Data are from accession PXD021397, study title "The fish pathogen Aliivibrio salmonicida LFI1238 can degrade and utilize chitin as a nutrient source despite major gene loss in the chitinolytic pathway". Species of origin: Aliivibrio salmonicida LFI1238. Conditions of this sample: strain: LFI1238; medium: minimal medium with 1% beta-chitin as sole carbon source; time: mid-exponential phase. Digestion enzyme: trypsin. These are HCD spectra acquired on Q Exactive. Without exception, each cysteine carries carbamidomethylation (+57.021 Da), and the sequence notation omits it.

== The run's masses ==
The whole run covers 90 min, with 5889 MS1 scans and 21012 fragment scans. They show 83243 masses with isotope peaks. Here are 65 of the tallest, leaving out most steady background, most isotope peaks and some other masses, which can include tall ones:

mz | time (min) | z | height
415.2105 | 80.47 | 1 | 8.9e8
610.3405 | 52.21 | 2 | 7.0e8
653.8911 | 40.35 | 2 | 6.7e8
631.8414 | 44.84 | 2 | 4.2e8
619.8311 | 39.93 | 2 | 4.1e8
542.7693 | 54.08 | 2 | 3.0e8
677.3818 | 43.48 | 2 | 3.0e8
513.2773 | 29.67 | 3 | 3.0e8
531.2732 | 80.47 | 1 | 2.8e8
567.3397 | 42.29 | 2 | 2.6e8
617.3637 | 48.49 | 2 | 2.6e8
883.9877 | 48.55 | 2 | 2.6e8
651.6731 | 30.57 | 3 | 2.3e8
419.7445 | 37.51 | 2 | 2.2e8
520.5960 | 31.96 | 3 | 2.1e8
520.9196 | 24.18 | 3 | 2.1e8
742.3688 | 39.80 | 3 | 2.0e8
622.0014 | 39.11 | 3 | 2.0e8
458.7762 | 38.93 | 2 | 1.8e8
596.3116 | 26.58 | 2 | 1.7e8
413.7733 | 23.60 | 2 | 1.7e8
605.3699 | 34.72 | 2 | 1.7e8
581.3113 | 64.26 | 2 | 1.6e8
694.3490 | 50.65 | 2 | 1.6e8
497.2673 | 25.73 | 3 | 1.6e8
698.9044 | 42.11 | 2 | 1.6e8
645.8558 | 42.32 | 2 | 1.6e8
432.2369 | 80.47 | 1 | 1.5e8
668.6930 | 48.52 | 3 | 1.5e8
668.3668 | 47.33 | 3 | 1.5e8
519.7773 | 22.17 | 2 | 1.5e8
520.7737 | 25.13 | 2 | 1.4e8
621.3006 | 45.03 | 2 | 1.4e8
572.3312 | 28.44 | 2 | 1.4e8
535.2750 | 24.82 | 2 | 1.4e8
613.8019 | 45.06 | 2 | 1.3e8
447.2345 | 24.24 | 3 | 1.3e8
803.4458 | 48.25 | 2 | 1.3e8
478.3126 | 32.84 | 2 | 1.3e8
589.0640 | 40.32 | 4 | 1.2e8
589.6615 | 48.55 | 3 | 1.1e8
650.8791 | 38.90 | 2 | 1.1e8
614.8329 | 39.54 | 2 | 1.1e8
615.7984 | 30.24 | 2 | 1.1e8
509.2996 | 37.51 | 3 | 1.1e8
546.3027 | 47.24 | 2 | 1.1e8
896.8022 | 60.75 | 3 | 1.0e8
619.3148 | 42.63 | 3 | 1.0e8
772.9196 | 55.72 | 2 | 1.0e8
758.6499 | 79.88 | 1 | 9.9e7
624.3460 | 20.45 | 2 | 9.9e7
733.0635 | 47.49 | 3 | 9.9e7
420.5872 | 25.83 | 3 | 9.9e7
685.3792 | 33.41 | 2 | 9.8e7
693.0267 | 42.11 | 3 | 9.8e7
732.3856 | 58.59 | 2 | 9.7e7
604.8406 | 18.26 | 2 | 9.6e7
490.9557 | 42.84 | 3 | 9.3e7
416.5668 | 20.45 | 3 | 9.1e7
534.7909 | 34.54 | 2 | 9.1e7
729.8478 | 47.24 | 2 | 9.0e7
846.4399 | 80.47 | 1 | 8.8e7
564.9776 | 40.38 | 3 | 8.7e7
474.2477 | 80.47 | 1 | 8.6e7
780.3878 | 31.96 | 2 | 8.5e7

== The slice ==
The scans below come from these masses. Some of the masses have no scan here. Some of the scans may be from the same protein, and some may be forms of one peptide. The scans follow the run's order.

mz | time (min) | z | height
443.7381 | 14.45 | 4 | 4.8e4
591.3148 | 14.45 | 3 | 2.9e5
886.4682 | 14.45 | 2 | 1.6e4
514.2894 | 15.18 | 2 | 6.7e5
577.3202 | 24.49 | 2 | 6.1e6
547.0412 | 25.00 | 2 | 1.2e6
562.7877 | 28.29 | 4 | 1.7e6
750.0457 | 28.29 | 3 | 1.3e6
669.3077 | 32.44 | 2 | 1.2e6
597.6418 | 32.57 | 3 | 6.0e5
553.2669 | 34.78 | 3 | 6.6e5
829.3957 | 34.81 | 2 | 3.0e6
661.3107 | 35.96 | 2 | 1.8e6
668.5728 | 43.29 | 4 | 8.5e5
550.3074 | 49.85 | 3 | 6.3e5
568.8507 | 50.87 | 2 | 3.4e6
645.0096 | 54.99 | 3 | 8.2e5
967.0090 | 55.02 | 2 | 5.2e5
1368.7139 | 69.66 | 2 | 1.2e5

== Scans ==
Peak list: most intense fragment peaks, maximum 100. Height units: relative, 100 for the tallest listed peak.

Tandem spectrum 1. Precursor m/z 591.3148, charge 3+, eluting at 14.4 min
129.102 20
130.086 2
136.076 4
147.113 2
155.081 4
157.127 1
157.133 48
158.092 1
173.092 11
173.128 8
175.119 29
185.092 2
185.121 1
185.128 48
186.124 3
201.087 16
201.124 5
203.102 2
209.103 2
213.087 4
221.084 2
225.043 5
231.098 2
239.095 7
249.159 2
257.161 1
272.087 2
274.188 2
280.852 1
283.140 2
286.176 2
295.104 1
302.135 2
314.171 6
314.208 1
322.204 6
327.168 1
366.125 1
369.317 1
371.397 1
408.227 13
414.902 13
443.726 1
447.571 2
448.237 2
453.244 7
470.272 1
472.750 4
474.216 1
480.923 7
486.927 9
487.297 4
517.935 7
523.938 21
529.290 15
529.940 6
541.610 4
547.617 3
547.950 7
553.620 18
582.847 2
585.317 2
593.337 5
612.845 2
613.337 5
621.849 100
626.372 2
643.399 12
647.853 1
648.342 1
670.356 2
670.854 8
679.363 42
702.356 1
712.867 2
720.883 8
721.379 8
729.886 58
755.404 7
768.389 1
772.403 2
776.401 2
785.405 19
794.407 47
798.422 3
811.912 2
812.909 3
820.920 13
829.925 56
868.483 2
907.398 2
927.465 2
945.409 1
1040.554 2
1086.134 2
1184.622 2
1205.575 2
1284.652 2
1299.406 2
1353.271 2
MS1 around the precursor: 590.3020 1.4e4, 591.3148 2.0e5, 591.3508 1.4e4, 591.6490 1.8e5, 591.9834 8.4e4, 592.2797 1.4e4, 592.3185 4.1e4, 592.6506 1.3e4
Annotation: {"175.119": "y1", "274.188": "y2", "487.297": "y4", "643.399": "y5", "322.204": "y5++", "408.227": "y7++", "472.750": "y8++", "529.290": "y9++", "593.337": "y10++", "621.849": "y11++", "679.363": "y12++", "729.886": "y13++", "486.927": "y13+++", "794.407": "y14++", "529.940": "y14+++", "829.925": "y15++", "553.620": "y15+++", "185.128": "b2", "314.171": "b3", "158.092": "y1-NH3", "257.161": "y2-NH3", "470.272": "y4-NH3", "626.372": "y5-NH3", "798.422": "y7-NH3", "927.465": "y8-NH3", "1040.554": "y9-NH3", "612.845": "y11-H2O++", "613.337": "y11-NH3++", "670.356": "y12-H2O++", "670.854": "y12-NH3++", "720.883": "y13-H2O++", "721.379": "y13-NH3++", "785.405": "y14-H2O++", "820.920": "y15-H2O++", "157.133": "a2", "286.176": "a3", "173.092": "internal-AE-CO", "186.124": "internal-GK", "201.087": "internal-AE", "203.102": "internal-ET-CO", "213.087": "internal-ET-H2O", "231.098": "internal-ET", "302.135": "internal-AET"}
Sequences that fit: {"IAETN[+0.9840]GKLEGDRNVVR": 0.99}
Protein: 5'-nucleotidase (nutA, B6EHI5)

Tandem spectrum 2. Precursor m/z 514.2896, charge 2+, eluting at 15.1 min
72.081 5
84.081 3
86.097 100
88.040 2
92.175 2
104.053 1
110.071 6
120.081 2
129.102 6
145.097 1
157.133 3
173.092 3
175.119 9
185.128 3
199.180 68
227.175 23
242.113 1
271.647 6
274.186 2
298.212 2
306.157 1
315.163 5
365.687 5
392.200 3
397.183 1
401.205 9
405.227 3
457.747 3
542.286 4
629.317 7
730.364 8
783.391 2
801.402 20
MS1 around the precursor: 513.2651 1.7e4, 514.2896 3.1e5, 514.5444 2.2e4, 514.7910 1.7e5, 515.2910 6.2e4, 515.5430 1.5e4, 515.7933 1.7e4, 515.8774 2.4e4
Annotation: {"175.119": "y1", "274.186": "y2", "405.227": "y3", "542.286": "y4", "271.647": "y4++", "629.317": "y5", "315.163": "y5++", "730.364": "y6", "365.687": "y6++", "801.402": "y7", "401.205": "y7++", "457.747": "y8++", "227.175": "b2", "298.212": "b3", "306.157": "y5-H2O++", "783.391": "y7-H2O", "392.200": "y7-H2O++", "199.180": "a2", "145.097": "internal-AT-CO", "157.133": "internal-IA-CO", "173.092": "internal-AT", "185.128": "internal-IA", "397.183": "internal-ATSH", "72.081": "imm(V)", "86.097": "imm(L/I)", "104.053": "imm(M)", "110.071": "imm(H)"}
Sequences that fit: {"LIATSHMVR": 0.99}
Protein: 5'-nucleotidase (nutA, B6EHI5)

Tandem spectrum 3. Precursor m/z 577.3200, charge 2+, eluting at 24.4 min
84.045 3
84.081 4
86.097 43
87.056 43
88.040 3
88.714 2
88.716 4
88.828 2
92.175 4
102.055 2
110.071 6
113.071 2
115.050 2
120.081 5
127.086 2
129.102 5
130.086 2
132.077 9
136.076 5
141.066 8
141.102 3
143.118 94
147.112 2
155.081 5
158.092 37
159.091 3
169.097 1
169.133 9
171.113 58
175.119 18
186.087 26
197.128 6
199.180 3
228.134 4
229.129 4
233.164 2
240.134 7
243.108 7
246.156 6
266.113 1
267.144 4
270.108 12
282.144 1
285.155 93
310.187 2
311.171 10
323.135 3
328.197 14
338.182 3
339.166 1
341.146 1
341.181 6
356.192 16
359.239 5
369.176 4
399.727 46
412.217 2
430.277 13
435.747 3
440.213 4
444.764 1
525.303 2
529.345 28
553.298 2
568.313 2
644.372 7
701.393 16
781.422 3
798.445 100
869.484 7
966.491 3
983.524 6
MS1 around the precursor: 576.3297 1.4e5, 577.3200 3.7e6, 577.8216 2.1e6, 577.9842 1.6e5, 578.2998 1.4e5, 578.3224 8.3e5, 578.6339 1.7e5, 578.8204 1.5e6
Annotation: {"175.119": "y1", "246.156": "y2", "359.239": "y3", "430.277": "y4", "529.345": "y5", "644.372": "y6", "701.393": "y7", "798.445": "y8", "399.727": "y8++", "869.484": "y9", "983.524": "y10", "171.113": "b2", "285.155": "b3", "356.192": "b4", "158.092": "y1-NH3", "229.129": "y2-NH3", "781.422": "y8-NH3", "966.491": "y10-NH3", "267.144": "b3-H2O", "338.182": "b4-H2O", "339.166": "b4-NH3", "143.118": "a2", "328.197": "a4", "568.313": "prec-H2O++", "127.086": "internal-PG-CO", "141.102": "internal-AP-CO", "155.081": "internal-PG", "169.097": "internal-AP", "186.087": "internal-NA", "228.134": "internal-IN", "270.108": "internal-PGD", "341.146": "internal-APGD", "369.176": "internal-PGDV", "440.213": "internal-PGDVA", "553.298": "internal-PGDVAL", "86.097": "imm(L/I)", "87.056": "imm(N)", "88.040": "imm(D)"}
Sequences that fit: {"GINAPGDVALAR": 0.99}
Protein: 5'-nucleotidase (nutA, B6EHI5)

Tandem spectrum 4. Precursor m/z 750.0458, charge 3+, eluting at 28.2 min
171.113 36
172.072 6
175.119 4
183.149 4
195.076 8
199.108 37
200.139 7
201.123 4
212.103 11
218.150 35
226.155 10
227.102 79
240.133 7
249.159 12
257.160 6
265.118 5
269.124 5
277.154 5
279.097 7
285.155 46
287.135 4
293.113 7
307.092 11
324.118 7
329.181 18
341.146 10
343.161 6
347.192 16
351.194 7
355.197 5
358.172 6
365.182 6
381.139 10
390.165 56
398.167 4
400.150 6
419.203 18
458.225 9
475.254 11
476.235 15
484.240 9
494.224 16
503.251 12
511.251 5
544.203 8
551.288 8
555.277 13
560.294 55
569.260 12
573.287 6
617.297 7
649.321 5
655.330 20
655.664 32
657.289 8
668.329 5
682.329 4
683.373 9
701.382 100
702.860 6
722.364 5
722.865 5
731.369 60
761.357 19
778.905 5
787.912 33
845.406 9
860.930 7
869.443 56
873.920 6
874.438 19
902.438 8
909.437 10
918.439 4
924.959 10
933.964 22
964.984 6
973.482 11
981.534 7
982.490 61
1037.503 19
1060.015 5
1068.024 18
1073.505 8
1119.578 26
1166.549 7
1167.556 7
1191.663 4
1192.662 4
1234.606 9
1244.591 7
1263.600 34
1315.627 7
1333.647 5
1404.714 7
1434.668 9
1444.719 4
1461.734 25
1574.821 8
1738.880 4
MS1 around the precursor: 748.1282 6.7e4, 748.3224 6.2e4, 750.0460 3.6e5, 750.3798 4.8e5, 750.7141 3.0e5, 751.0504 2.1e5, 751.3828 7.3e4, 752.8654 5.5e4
Annotation: {"218.150": "y2", "347.192": "y3", "476.235": "y4", "701.382": "y6", "351.194": "y6++", "1119.578": "y9", "560.294": "y9++", "1234.606": "y10", "1404.714": "y12", "702.860": "y12++", "1461.734": "y13", "731.369": "y13++", "1574.821": "y14", "787.912": "y14++", "869.443": "y15++", "933.964": "y16++", "982.490": "y17++", "655.330": "y17+++", "1068.024": "y19++", "171.113": "b2", "285.155": "b3", "511.251": "b5", "200.139": "y2-H2O", "201.123": "y2-NH3", "329.181": "y3-H2O", "458.225": "y4-H2O", "683.373": "y6-H2O", "551.288": "y9-H2O++", "722.364": "y13-H2O++", "778.905": "y14-H2O++", "860.930": "y15-NH3++", "924.959": "y16-H2O++", "973.482": "y17-H2O++", "365.182": "b4-NH3", "494.224": "b5-NH3", "657.289": "b6-NH3", "257.160": "a3", "172.072": "internal-GN", "199.108": "internal-PE-CO", "212.103": "internal-NP", "226.155": "internal-PK", "227.102": "internal-PE", "249.159": "internal-YI-CO", "265.118": "internal-EY-CO", "269.124": "internal-GNP", "277.154": "internal-YI", "293.113": "internal-EY", "341.146": "internal-NPE", "343.161": "internal-GGID", "355.197": "internal-PKE", "390.165": "internal-PEY", "398.167": "internal-GNPE", "419.203": "internal-DFR", "484.240": "internal-PKEE", "503.251": "internal-PEYI", "555.277": "internal-PKEEA", "617.297": "internal-PEYIGG", "655.664": "y17+++ isotope", "722.865": "y13-H2O++ isotope"}
Sequences that fit: {"IGNPEYIGGIDFRDPKEEAK": 0.99}
Protein: 5'-nucleotidase (nutA, B6EHI5)

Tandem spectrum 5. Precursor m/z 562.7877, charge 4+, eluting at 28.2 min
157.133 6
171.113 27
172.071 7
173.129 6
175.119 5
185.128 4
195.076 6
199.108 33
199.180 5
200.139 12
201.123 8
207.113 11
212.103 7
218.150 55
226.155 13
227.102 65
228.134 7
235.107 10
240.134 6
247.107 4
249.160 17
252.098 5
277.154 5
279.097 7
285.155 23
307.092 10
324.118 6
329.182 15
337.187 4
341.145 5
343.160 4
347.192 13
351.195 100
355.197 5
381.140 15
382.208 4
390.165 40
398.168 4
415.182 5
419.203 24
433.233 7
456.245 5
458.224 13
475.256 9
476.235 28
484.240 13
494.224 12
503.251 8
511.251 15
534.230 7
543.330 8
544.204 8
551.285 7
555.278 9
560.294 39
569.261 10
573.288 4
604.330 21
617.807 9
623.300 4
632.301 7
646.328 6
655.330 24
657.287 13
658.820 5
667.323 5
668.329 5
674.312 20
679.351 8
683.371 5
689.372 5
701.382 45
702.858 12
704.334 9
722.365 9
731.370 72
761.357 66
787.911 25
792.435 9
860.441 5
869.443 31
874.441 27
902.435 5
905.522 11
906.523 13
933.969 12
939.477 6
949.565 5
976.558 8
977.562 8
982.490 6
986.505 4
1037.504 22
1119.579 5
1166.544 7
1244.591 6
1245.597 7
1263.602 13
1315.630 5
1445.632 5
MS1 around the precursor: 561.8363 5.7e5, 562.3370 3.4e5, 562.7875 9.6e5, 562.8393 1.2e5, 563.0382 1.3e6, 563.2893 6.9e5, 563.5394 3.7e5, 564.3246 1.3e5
Same neutral mass as scan 4, in a different charge state and at about the same time. Shared peaks include scan 4's y9++, y12++, y13++, y14++, y15++, y16++, y17++ and y17+++.
Annotation: {"218.150": "y2", "347.192": "y3", "476.235": "y4", "604.330": "y5", "701.382": "y6", "351.195": "y6++", "1119.579": "y9", "560.294": "y9++", "617.807": "y10++", "702.858": "y12++", "731.370": "y13++", "787.911": "y14++", "869.443": "y15++", "933.969": "y16++", "982.490": "y17++", "655.330": "y17+++", "171.113": "b2", "285.155": "b3", "382.208": "b4", "511.251": "b5", "674.312": "b6", "200.139": "y2-H2O", "201.123": "y2-NH3", "329.182": "y3-H2O", "458.224": "y4-H2O", "683.371": "y6-H2O", "551.285": "y9-H2O++", "722.365": "y13-H2O++", "860.441": "y15-H2O++", "494.224": "b5-NH3", "657.287": "b6-NH3", "172.071": "internal-GN", "199.108": "internal-PE-CO", "212.103": "internal-NP", "226.155": "internal-PK", "227.102": "internal-PE", "228.134": "internal-IGG", "249.160": "internal-YI-CO", "277.154": "internal-YI", "337.187": "internal-PKE-H2O", "341.145": "internal-NPE", "343.160": "internal-GGID", "355.197": "internal-PKE", "390.165": "internal-PEY", "398.168": "internal-GNPE", "419.203": "internal-DFR", "484.240": "internal-PKEE", "503.251": "internal-PEYI", "534.230": "internal-DFRD", "555.278": "internal-PKEEA"}
Sequences that fit: {"IGNPEYIGGIDFRDPKEEAK": 0.99}
Protein: 5'-nucleotidase (nutA, B6EHI5)

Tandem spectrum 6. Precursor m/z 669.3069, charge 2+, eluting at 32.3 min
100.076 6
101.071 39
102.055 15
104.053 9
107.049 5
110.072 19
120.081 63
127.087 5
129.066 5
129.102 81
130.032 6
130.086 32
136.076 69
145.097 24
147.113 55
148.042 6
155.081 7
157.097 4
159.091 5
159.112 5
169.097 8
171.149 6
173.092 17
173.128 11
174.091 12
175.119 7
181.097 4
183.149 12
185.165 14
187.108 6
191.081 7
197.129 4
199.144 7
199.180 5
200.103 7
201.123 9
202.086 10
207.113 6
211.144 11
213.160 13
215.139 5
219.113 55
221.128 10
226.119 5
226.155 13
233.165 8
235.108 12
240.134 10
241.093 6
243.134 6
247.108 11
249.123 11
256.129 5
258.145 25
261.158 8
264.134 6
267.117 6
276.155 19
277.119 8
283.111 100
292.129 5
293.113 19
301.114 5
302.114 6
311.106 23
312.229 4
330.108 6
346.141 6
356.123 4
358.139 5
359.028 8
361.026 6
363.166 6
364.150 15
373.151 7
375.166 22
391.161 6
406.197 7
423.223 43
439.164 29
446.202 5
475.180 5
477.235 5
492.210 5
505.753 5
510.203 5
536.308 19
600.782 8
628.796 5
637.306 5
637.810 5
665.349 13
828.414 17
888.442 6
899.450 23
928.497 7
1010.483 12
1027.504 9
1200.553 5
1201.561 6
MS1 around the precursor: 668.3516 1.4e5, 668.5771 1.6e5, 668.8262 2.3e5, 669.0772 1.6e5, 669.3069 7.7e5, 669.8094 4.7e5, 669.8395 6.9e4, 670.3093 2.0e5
Annotation: {"147.113": "y1", "276.155": "y2", "423.223": "y3", "536.308": "y4", "665.349": "y5", "828.414": "y6", "899.450": "y7", "1027.504": "y8", "311.106": "b2", "439.164": "b3", "510.203": "b4", "129.102": "y1-H2O", "130.086": "y1-NH3", "258.145": "y2-H2O", "406.197": "y3-NH3", "1010.483": "y8-NH3", "247.108": "b2-CH4SO", "375.166": "b3-CH4SO", "446.202": "b4-CH4SO", "283.111": "a2", "637.306": "prec-CH4SO++", "200.103": "internal-QA", "207.113": "internal-AY-CO", "215.139": "internal-EI-CO", "233.165": "internal-IF-CO", "235.108": "internal-AY", "243.134": "internal-EI", "249.123": "internal-FE-CO", "261.158": "internal-IF", "264.134": "internal-YQ-CO", "277.119": "internal-FE", "292.129": "internal-YQ", "293.113": "internal-YE", "346.141": "internal-AYE-H2O", "363.166": "internal-YQA", "364.150": "internal-AYE", "477.235": "internal-AYEI", "492.210": "internal-QAYE", "101.071": "imm(Q)", "102.055": "imm(E)", "104.053": "imm(M)", "120.081": "imm(F)", "136.076": "imm(Y)", "637.810": "prec-CH4SO++ isotope"}
Sequences that fit: {"M[+15.9949]YQAYEIFEK": 0.99}
Protein: 5'-nucleotidase (nutA, B6EHI5)

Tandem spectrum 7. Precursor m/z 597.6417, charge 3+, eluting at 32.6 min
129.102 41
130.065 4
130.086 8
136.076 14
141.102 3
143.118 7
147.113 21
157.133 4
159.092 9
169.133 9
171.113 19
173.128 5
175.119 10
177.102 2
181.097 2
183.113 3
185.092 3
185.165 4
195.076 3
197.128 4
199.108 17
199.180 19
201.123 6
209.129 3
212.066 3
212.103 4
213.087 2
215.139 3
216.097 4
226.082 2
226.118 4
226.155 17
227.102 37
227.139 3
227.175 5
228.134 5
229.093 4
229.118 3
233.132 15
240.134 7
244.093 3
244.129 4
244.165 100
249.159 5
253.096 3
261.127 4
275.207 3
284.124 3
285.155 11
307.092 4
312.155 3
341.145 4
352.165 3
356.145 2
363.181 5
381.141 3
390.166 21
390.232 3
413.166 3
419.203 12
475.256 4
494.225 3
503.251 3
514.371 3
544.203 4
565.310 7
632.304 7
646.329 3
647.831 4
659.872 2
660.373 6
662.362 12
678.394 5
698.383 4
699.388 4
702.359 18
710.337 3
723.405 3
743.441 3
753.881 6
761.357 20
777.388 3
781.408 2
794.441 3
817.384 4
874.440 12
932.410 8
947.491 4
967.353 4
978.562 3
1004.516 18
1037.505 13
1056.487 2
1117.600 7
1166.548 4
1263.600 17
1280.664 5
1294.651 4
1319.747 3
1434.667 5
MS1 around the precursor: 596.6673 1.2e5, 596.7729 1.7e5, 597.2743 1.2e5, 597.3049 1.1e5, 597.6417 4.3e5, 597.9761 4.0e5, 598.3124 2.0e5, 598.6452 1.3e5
Relative to scan 4, this peptide measures about 457.21 Da lighter. The peaks in common include that scan's b2 and b3. Shifted by that mass: that scan's y6 to 244.165 (y2 here), y9 to 662.362 (y5 here), y10 to 777.388 (y6 here), y12 to 947.491 (y8 here), y13 to 1004.516 (y9 here).
Annotation: {"147.113": "y1", "244.165": "y2", "662.362": "y5", "777.388": "y6", "947.491": "y8", "1004.516": "y9", "1117.600": "y10", "1280.664": "y11", "753.881": "y13++", "171.113": "b2", "285.155": "b3", "129.102": "y1-H2O", "130.086": "y1-NH3", "226.155": "y2-H2O", "227.139": "y2-NH3", "494.225": "b5-NH3", "143.118": "a2", "228.134": "internal-IGG", "341.145": "internal-NPE", "390.166": "internal-PEY", "419.203": "internal-DFR", "503.251": "internal-PEYI", "136.076": "imm(Y)"}
Sequences that fit: {"IGNPEYIGGIDFRDPK": 0.99}
Protein: 5'-nucleotidase (nutA, B6EHI5)
Probable second peptide in the scan: M[+15.9949]LDDPLEGMR [z=2] - y1 175.119, b2 261.127, y3 363.181, y6 702.359, y7 817.384, y8 932.410

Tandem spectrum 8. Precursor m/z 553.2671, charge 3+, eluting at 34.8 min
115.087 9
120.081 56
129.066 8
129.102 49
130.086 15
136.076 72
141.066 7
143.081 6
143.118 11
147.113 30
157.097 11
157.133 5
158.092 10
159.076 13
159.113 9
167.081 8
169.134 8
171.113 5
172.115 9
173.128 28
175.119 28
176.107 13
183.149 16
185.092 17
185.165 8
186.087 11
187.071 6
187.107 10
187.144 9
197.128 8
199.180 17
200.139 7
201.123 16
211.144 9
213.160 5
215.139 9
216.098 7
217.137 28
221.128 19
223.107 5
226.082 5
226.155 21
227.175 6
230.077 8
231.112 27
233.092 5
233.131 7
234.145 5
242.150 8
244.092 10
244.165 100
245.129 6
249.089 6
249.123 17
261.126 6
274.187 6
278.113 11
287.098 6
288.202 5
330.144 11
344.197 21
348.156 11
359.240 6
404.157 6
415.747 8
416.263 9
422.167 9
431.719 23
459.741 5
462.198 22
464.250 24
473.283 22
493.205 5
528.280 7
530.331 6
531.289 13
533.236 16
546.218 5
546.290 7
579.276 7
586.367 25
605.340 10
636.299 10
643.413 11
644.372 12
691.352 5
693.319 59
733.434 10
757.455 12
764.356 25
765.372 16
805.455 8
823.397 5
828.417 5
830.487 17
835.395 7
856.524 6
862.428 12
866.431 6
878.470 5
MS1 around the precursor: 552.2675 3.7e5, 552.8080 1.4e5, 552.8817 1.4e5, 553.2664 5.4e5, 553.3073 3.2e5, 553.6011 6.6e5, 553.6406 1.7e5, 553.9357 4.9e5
Annotation: {"147.113": "y1", "244.165": "y2", "464.250": "y4", "579.276": "y5", "636.299": "y6", "693.319": "y7", "764.356": "y8", "835.395": "y9", "249.123": "b2", "546.290": "b5", "823.397": "b7", "129.102": "y1-H2O", "130.086": "y1-NH3", "226.155": "y2-H2O", "231.112": "b2-H2O", "344.197": "b3-H2O", "528.280": "b5-H2O", "221.128": "a2", "186.087": "internal-AGG", "230.077": "internal-GGD", "287.098": "internal-GGDG", "330.144": "internal-PSY-H2O", "348.156": "internal-PSY", "462.198": "internal-PSYN", "533.236": "internal-PSYNA", "120.081": "imm(F)", "136.076": "imm(Y)"}
Sequences that fit: {"FTIPSYNAAGGDGYPK": 0.99}
Protein: 5'-nucleotidase (nutA, B6EHI5)

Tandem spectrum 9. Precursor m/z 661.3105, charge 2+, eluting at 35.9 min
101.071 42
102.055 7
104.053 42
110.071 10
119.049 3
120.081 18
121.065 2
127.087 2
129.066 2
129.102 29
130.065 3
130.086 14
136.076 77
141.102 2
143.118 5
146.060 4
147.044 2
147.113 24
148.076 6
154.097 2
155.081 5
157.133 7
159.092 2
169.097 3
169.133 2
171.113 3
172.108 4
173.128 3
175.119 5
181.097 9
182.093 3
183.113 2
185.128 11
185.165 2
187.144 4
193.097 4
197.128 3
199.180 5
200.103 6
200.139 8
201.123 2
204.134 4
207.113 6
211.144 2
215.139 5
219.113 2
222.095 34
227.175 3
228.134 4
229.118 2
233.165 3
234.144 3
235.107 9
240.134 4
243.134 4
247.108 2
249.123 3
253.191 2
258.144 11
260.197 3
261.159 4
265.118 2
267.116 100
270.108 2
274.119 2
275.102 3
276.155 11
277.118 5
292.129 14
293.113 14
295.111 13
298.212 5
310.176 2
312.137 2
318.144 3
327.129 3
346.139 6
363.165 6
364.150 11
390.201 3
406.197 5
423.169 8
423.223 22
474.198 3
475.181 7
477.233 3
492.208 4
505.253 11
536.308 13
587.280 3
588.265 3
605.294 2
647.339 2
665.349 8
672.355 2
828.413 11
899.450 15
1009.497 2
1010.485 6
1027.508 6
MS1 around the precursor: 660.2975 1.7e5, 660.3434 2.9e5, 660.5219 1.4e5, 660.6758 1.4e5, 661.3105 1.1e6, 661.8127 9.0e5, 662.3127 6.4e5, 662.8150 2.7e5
Against scan 6, the neutral mass is about 15.99 Da lighter. The peaks in common include scan 6's y1, y2, y3, y4, y5, y6, y7 and y8. Moved by the same mass: that scan's b2 to 295.111, b3 to 423.169.
Annotation: {"147.113": "y1", "276.155": "y2", "423.223": "y3", "536.308": "y4", "665.349": "y5", "828.413": "y6", "899.450": "y7", "1027.508": "y8", "295.111": "b2", "423.169": "b3", "129.102": "y1-H2O", "130.086": "y1-NH3", "258.144": "y2-H2O", "406.197": "y3-NH3", "647.339": "y5-H2O", "1009.497": "y8-H2O", "1010.485": "y8-NH3", "505.253": "y8-H2O++", "587.280": "y9-NH3++", "267.116": "a2", "172.108": "internal-QA-CO", "200.103": "internal-QA", "207.113": "internal-AY-CO", "215.139": "internal-EI-CO", "233.165": "internal-IF-CO", "235.107": "internal-AY", "243.134": "internal-EI", "249.123": "internal-FE-CO", "261.159": "internal-IF", "265.118": "internal-YE-CO", "275.102": "internal-YE-H2O", "277.118": "internal-FE", "292.129": "internal-YQ", "293.113": "internal-YE", "346.139": "internal-AYE-H2O", "363.165": "internal-YQA", "364.150": "internal-AYE", "390.201": "internal-EIF", "477.233": "internal-AYEI", "492.208": "internal-QAYE", "101.071": "imm(Q)", "102.055": "imm(E)", "104.053": "imm(M)", "120.081": "imm(F)", "136.076": "imm(Y)"}
Sequences that fit: {"MYQAYEIFEK": 0.99}
Protein: 5'-nucleotidase (nutA, B6EHI5)

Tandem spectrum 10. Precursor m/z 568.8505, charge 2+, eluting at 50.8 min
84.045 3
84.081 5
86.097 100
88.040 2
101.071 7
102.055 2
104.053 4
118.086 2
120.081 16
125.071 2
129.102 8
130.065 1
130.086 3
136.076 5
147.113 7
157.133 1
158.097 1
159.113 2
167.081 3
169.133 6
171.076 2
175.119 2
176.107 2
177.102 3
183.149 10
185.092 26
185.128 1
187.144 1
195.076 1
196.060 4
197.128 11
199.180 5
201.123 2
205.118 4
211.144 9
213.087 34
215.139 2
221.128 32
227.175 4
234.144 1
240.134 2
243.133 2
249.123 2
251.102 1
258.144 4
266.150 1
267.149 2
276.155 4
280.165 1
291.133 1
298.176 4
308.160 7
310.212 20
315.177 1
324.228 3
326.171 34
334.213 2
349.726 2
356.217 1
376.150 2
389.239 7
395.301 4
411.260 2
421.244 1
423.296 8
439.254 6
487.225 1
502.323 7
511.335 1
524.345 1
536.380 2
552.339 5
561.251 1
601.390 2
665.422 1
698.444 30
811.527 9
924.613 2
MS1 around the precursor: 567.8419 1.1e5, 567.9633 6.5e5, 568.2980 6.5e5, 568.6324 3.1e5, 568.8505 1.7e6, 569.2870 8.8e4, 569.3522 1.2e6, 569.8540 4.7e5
Annotation: none
Sequences that fit: no peptide assigned

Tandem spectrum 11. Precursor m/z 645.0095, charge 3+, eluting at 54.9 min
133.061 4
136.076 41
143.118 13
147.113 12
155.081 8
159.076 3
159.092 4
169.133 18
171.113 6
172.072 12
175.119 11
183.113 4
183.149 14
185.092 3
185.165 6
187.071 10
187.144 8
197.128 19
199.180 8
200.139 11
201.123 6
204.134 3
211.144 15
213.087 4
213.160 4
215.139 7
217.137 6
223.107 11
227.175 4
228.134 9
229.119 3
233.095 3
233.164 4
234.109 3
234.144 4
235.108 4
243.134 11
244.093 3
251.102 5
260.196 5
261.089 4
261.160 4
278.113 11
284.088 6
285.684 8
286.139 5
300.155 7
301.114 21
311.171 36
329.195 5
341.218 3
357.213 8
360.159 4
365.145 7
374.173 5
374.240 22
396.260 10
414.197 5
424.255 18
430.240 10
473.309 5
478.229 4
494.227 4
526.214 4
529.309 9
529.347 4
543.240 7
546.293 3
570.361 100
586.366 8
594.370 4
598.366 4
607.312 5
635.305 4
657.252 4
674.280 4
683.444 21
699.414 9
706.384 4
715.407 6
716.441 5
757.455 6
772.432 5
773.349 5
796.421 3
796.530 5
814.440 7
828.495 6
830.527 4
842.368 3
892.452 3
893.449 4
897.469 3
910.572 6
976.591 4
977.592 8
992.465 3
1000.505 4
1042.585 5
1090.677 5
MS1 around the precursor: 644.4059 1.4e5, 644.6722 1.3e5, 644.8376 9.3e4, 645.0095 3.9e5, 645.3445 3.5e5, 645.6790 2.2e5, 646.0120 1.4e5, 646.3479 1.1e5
Annotation: {"147.113": "y1", "260.196": "y2", "374.240": "y3", "473.309": "y4", "570.361": "y5", "285.684": "y5++", "683.444": "y6", "796.530": "y7", "910.572": "y8", "172.072": "b2", "301.114": "b3", "414.197": "b4", "543.240": "b5", "674.280": "b6", "773.349": "b7", "357.213": "y3-NH3", "284.088": "b3-NH3", "526.214": "b5-NH3", "657.252": "b6-NH3", "842.368": "b8-H2O", "300.155": "internal-GEL", "311.171": "internal-PVN", "341.218": "internal-NLI", "365.145": "internal-SYN", "374.173": "internal-LEM", "424.255": "internal-IPVN", "478.229": "internal-SYNL", "136.076": "imm(Y)"}
Sequences that fit: {"NGELEMVSYNLIPVNLK": 0.99}
Protein: 5'-nucleotidase (nutA, B6EHI5)
Probable second peptide in the scan: IMDAVIDQLLR [z=2] - y1 175.119, b3 360.159, y4 529.347, y6 757.455, y9 1042.585

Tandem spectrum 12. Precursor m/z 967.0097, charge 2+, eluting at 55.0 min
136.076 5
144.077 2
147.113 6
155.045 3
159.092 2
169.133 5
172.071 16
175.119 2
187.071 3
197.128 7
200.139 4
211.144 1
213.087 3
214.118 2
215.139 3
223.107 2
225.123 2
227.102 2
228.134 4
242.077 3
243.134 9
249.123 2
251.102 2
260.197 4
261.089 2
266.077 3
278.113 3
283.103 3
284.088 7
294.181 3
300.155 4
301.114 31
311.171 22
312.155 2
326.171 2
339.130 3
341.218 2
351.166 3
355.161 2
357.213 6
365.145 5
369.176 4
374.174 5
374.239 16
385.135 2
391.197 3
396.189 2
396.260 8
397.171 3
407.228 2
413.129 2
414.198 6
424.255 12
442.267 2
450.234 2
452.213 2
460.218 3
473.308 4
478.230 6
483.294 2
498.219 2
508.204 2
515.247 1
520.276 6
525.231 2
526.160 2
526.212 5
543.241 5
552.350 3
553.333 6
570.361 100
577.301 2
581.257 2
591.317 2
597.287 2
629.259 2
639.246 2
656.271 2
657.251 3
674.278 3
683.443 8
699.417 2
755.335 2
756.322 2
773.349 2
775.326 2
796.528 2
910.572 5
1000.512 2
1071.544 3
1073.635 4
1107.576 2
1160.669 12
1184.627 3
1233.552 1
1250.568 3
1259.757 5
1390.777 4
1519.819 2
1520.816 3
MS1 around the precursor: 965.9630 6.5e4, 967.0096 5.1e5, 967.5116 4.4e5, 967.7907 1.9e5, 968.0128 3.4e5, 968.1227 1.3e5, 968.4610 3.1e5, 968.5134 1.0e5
The same neutral mass as scan 11, at another charge and at about the same time. The peaks in common include that scan's y1, y2, y3, y4, y5, y6, y7 and y8.
Annotation: {"147.113": "y1", "260.197": "y2", "374.239": "y3", "473.308": "y4", "570.361": "y5", "683.443": "y6", "796.528": "y7", "910.572": "y8", "1073.635": "y9", "1160.669": "y10", "1390.777": "y12", "1519.819": "y13", "172.071": "b2", "301.114": "b3", "414.198": "b4", "543.241": "b5", "674.278": "b6", "773.349": "b7", "1250.568": "b11", "357.213": "y3-NH3", "553.333": "y5-NH3", "155.045": "b2-NH3", "283.103": "b3-H2O", "284.088": "b3-NH3", "396.189": "b4-H2O", "397.171": "b4-NH3", "525.231": "b5-H2O", "526.212": "b5-NH3", "656.271": "b6-H2O", "657.251": "b6-NH3", "755.335": "b7-H2O", "756.322": "b7-NH3", "1233.552": "b11-NH3", "144.077": "a2", "515.247": "a5", "169.133": "internal-PV-CO", "187.071": "internal-GE", "197.128": "internal-PV", "200.139": "internal-NL-CO", "211.144": "internal-IP", "214.118": "internal-VN", "215.139": "internal-EL-CO", "223.107": "internal-SY-CO", "225.123": "internal-EL-H2O", "228.134": "internal-NL", "243.134": "internal-EL", "251.102": "internal-SY", "261.089": "internal-EM", "278.113": "internal-YN", "300.155": "internal-GEL", "311.171": "internal-PVN", "341.218": "internal-NLI", "365.145": "internal-SYN", "374.174": "internal-LEM", "391.197": "internal-YNL", "424.255": "internal-IPVN", "478.230": "internal-SYNL", "136.076": "imm(Y)", "1520.816": "y13 isotope"}
Sequences that fit: {"NGELEMVSYNLIPVNLK": 0.99}
Protein: 5'-nucleotidase (nutA, B6EHI5)

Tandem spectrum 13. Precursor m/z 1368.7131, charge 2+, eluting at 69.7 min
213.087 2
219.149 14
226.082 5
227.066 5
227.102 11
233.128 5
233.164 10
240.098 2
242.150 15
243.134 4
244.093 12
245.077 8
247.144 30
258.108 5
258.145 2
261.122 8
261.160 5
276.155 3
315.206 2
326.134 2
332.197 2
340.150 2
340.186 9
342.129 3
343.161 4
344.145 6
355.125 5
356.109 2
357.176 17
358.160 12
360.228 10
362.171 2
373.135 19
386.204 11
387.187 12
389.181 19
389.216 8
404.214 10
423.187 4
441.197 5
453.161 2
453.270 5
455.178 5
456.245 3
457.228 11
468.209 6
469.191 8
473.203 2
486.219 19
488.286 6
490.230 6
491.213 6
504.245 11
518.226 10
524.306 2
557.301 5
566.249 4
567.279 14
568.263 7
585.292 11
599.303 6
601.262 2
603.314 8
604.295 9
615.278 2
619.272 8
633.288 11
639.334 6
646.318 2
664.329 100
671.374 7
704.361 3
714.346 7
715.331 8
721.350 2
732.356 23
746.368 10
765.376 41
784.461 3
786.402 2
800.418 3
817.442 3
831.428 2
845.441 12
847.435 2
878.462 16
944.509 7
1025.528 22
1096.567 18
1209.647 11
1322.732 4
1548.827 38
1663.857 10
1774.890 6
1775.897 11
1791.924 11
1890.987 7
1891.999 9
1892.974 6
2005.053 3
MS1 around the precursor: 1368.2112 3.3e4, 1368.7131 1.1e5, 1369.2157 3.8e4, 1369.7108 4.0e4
Annotation: {"276.155": "y2", "404.214": "y3", "567.279": "y4", "664.329": "y5", "765.376": "y6", "878.462": "y7", "1025.528": "y8", "1096.567": "y9", "1209.647": "y10", "1322.732": "y11", "1548.827": "y13", "1663.857": "y14", "1791.924": "y15", "1890.987": "y16", "247.144": "b2", "360.228": "b3", "488.286": "b4", "603.314": "b5", "732.356": "b6", "845.441": "b7", "944.509": "b8", "258.145": "y2-H2O", "386.204": "y3-H2O", "387.187": "y3-NH3", "646.318": "y5-H2O", "1774.890": "y15-NH3", "714.346": "b6-H2O", "715.331": "b6-NH3", "219.149": "a2", "704.361": "a6", "817.442": "a7", "213.087": "internal-DP", "227.066": "internal-DE-H2O", "227.102": "internal-PE", "233.128": "internal-PY-CO", "233.164": "internal-FI-CO", "240.098": "internal-QE-H2O", "242.150": "internal-IQ", "243.134": "internal-EI", "244.093": "internal-QD", "245.077": "internal-DE", "258.108": "internal-QE", "261.122": "internal-PY", "261.160": "internal-FI", "332.197": "internal-LAF", "340.150": "internal-DEI-H2O", "340.186": "internal-PEL", "342.129": "internal-DPE", "343.161": "internal-VQD", "355.125": "internal-QDE-H2O", "357.176": "internal-IQD", "358.160": "internal-DEI", "362.171": "internal-TPY", "373.135": "internal-QDE", "389.181": "internal-PYQ", "389.216": "internal-FIQ", "453.270": "internal-PELL", "456.245": "internal-IVQD", "457.228": "internal-DEIV", "486.219": "internal-IQDE", "490.230": "internal-TPYQ", "504.245": "internal-FIQD", "518.226": "internal-PYQE", "524.306": "internal-PELLA", "671.374": "internal-PELLAF", "1775.897": "y15-NH3 isotope", "1891.999": "y16 isotope"}
Sequences that fit: {"VFIQDEIVQDPELLAFLTPYQEK with an M+1 precursor": 0.99}
Protein: 5'-nucleotidase (nutA, B6EHI5)

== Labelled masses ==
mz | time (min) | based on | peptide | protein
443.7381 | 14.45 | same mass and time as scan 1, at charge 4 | IAETN[+0.9840]GKLEGDRNVVR | nutA
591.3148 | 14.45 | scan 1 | IAETN[+0.9840]GKLEGDRNVVR | nutA
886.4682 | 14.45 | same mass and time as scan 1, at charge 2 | IAETN[+0.9840]GKLEGDRNVVR | nutA
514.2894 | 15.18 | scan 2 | LIATSHMVR | nutA
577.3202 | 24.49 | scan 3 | GINAPGDVALAR | nutA
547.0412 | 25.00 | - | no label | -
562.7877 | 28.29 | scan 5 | IGNPEYIGGIDFRDPKEEAK | nutA
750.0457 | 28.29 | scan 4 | IGNPEYIGGIDFRDPKEEAK | nutA
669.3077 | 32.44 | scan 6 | M[+15.9949]YQAYEIFEK | nutA
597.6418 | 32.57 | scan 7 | IGNPEYIGGIDFRDPK | nutA
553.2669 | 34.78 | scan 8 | FTIPSYNAAGGDGYPK | nutA
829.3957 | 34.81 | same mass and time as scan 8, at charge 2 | FTIPSYNAAGGDGYPK | nutA
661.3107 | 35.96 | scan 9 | MYQAYEIFEK | nutA
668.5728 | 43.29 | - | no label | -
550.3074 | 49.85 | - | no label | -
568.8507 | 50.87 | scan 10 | no label | -
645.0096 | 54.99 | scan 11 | NGELEMVSYNLIPVNLK | nutA
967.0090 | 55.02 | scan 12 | NGELEMVSYNLIPVNLK | nutA
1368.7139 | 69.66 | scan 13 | VFIQDEIVQDPELLAFLTPYQEK with an M+1 precursor | nutA

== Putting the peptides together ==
- Scans 1, 2, 3, 4, 5, 6, 7, 8, 9, 11, 12 and 13: 9 peptides of 5'-nucleotidase (nutA, B6EHI5). These scans cover residues 155-164, 182-201, 231-242, 308-324, 336-358, 367-382, 391-399 and 496-511 of its 553 residues.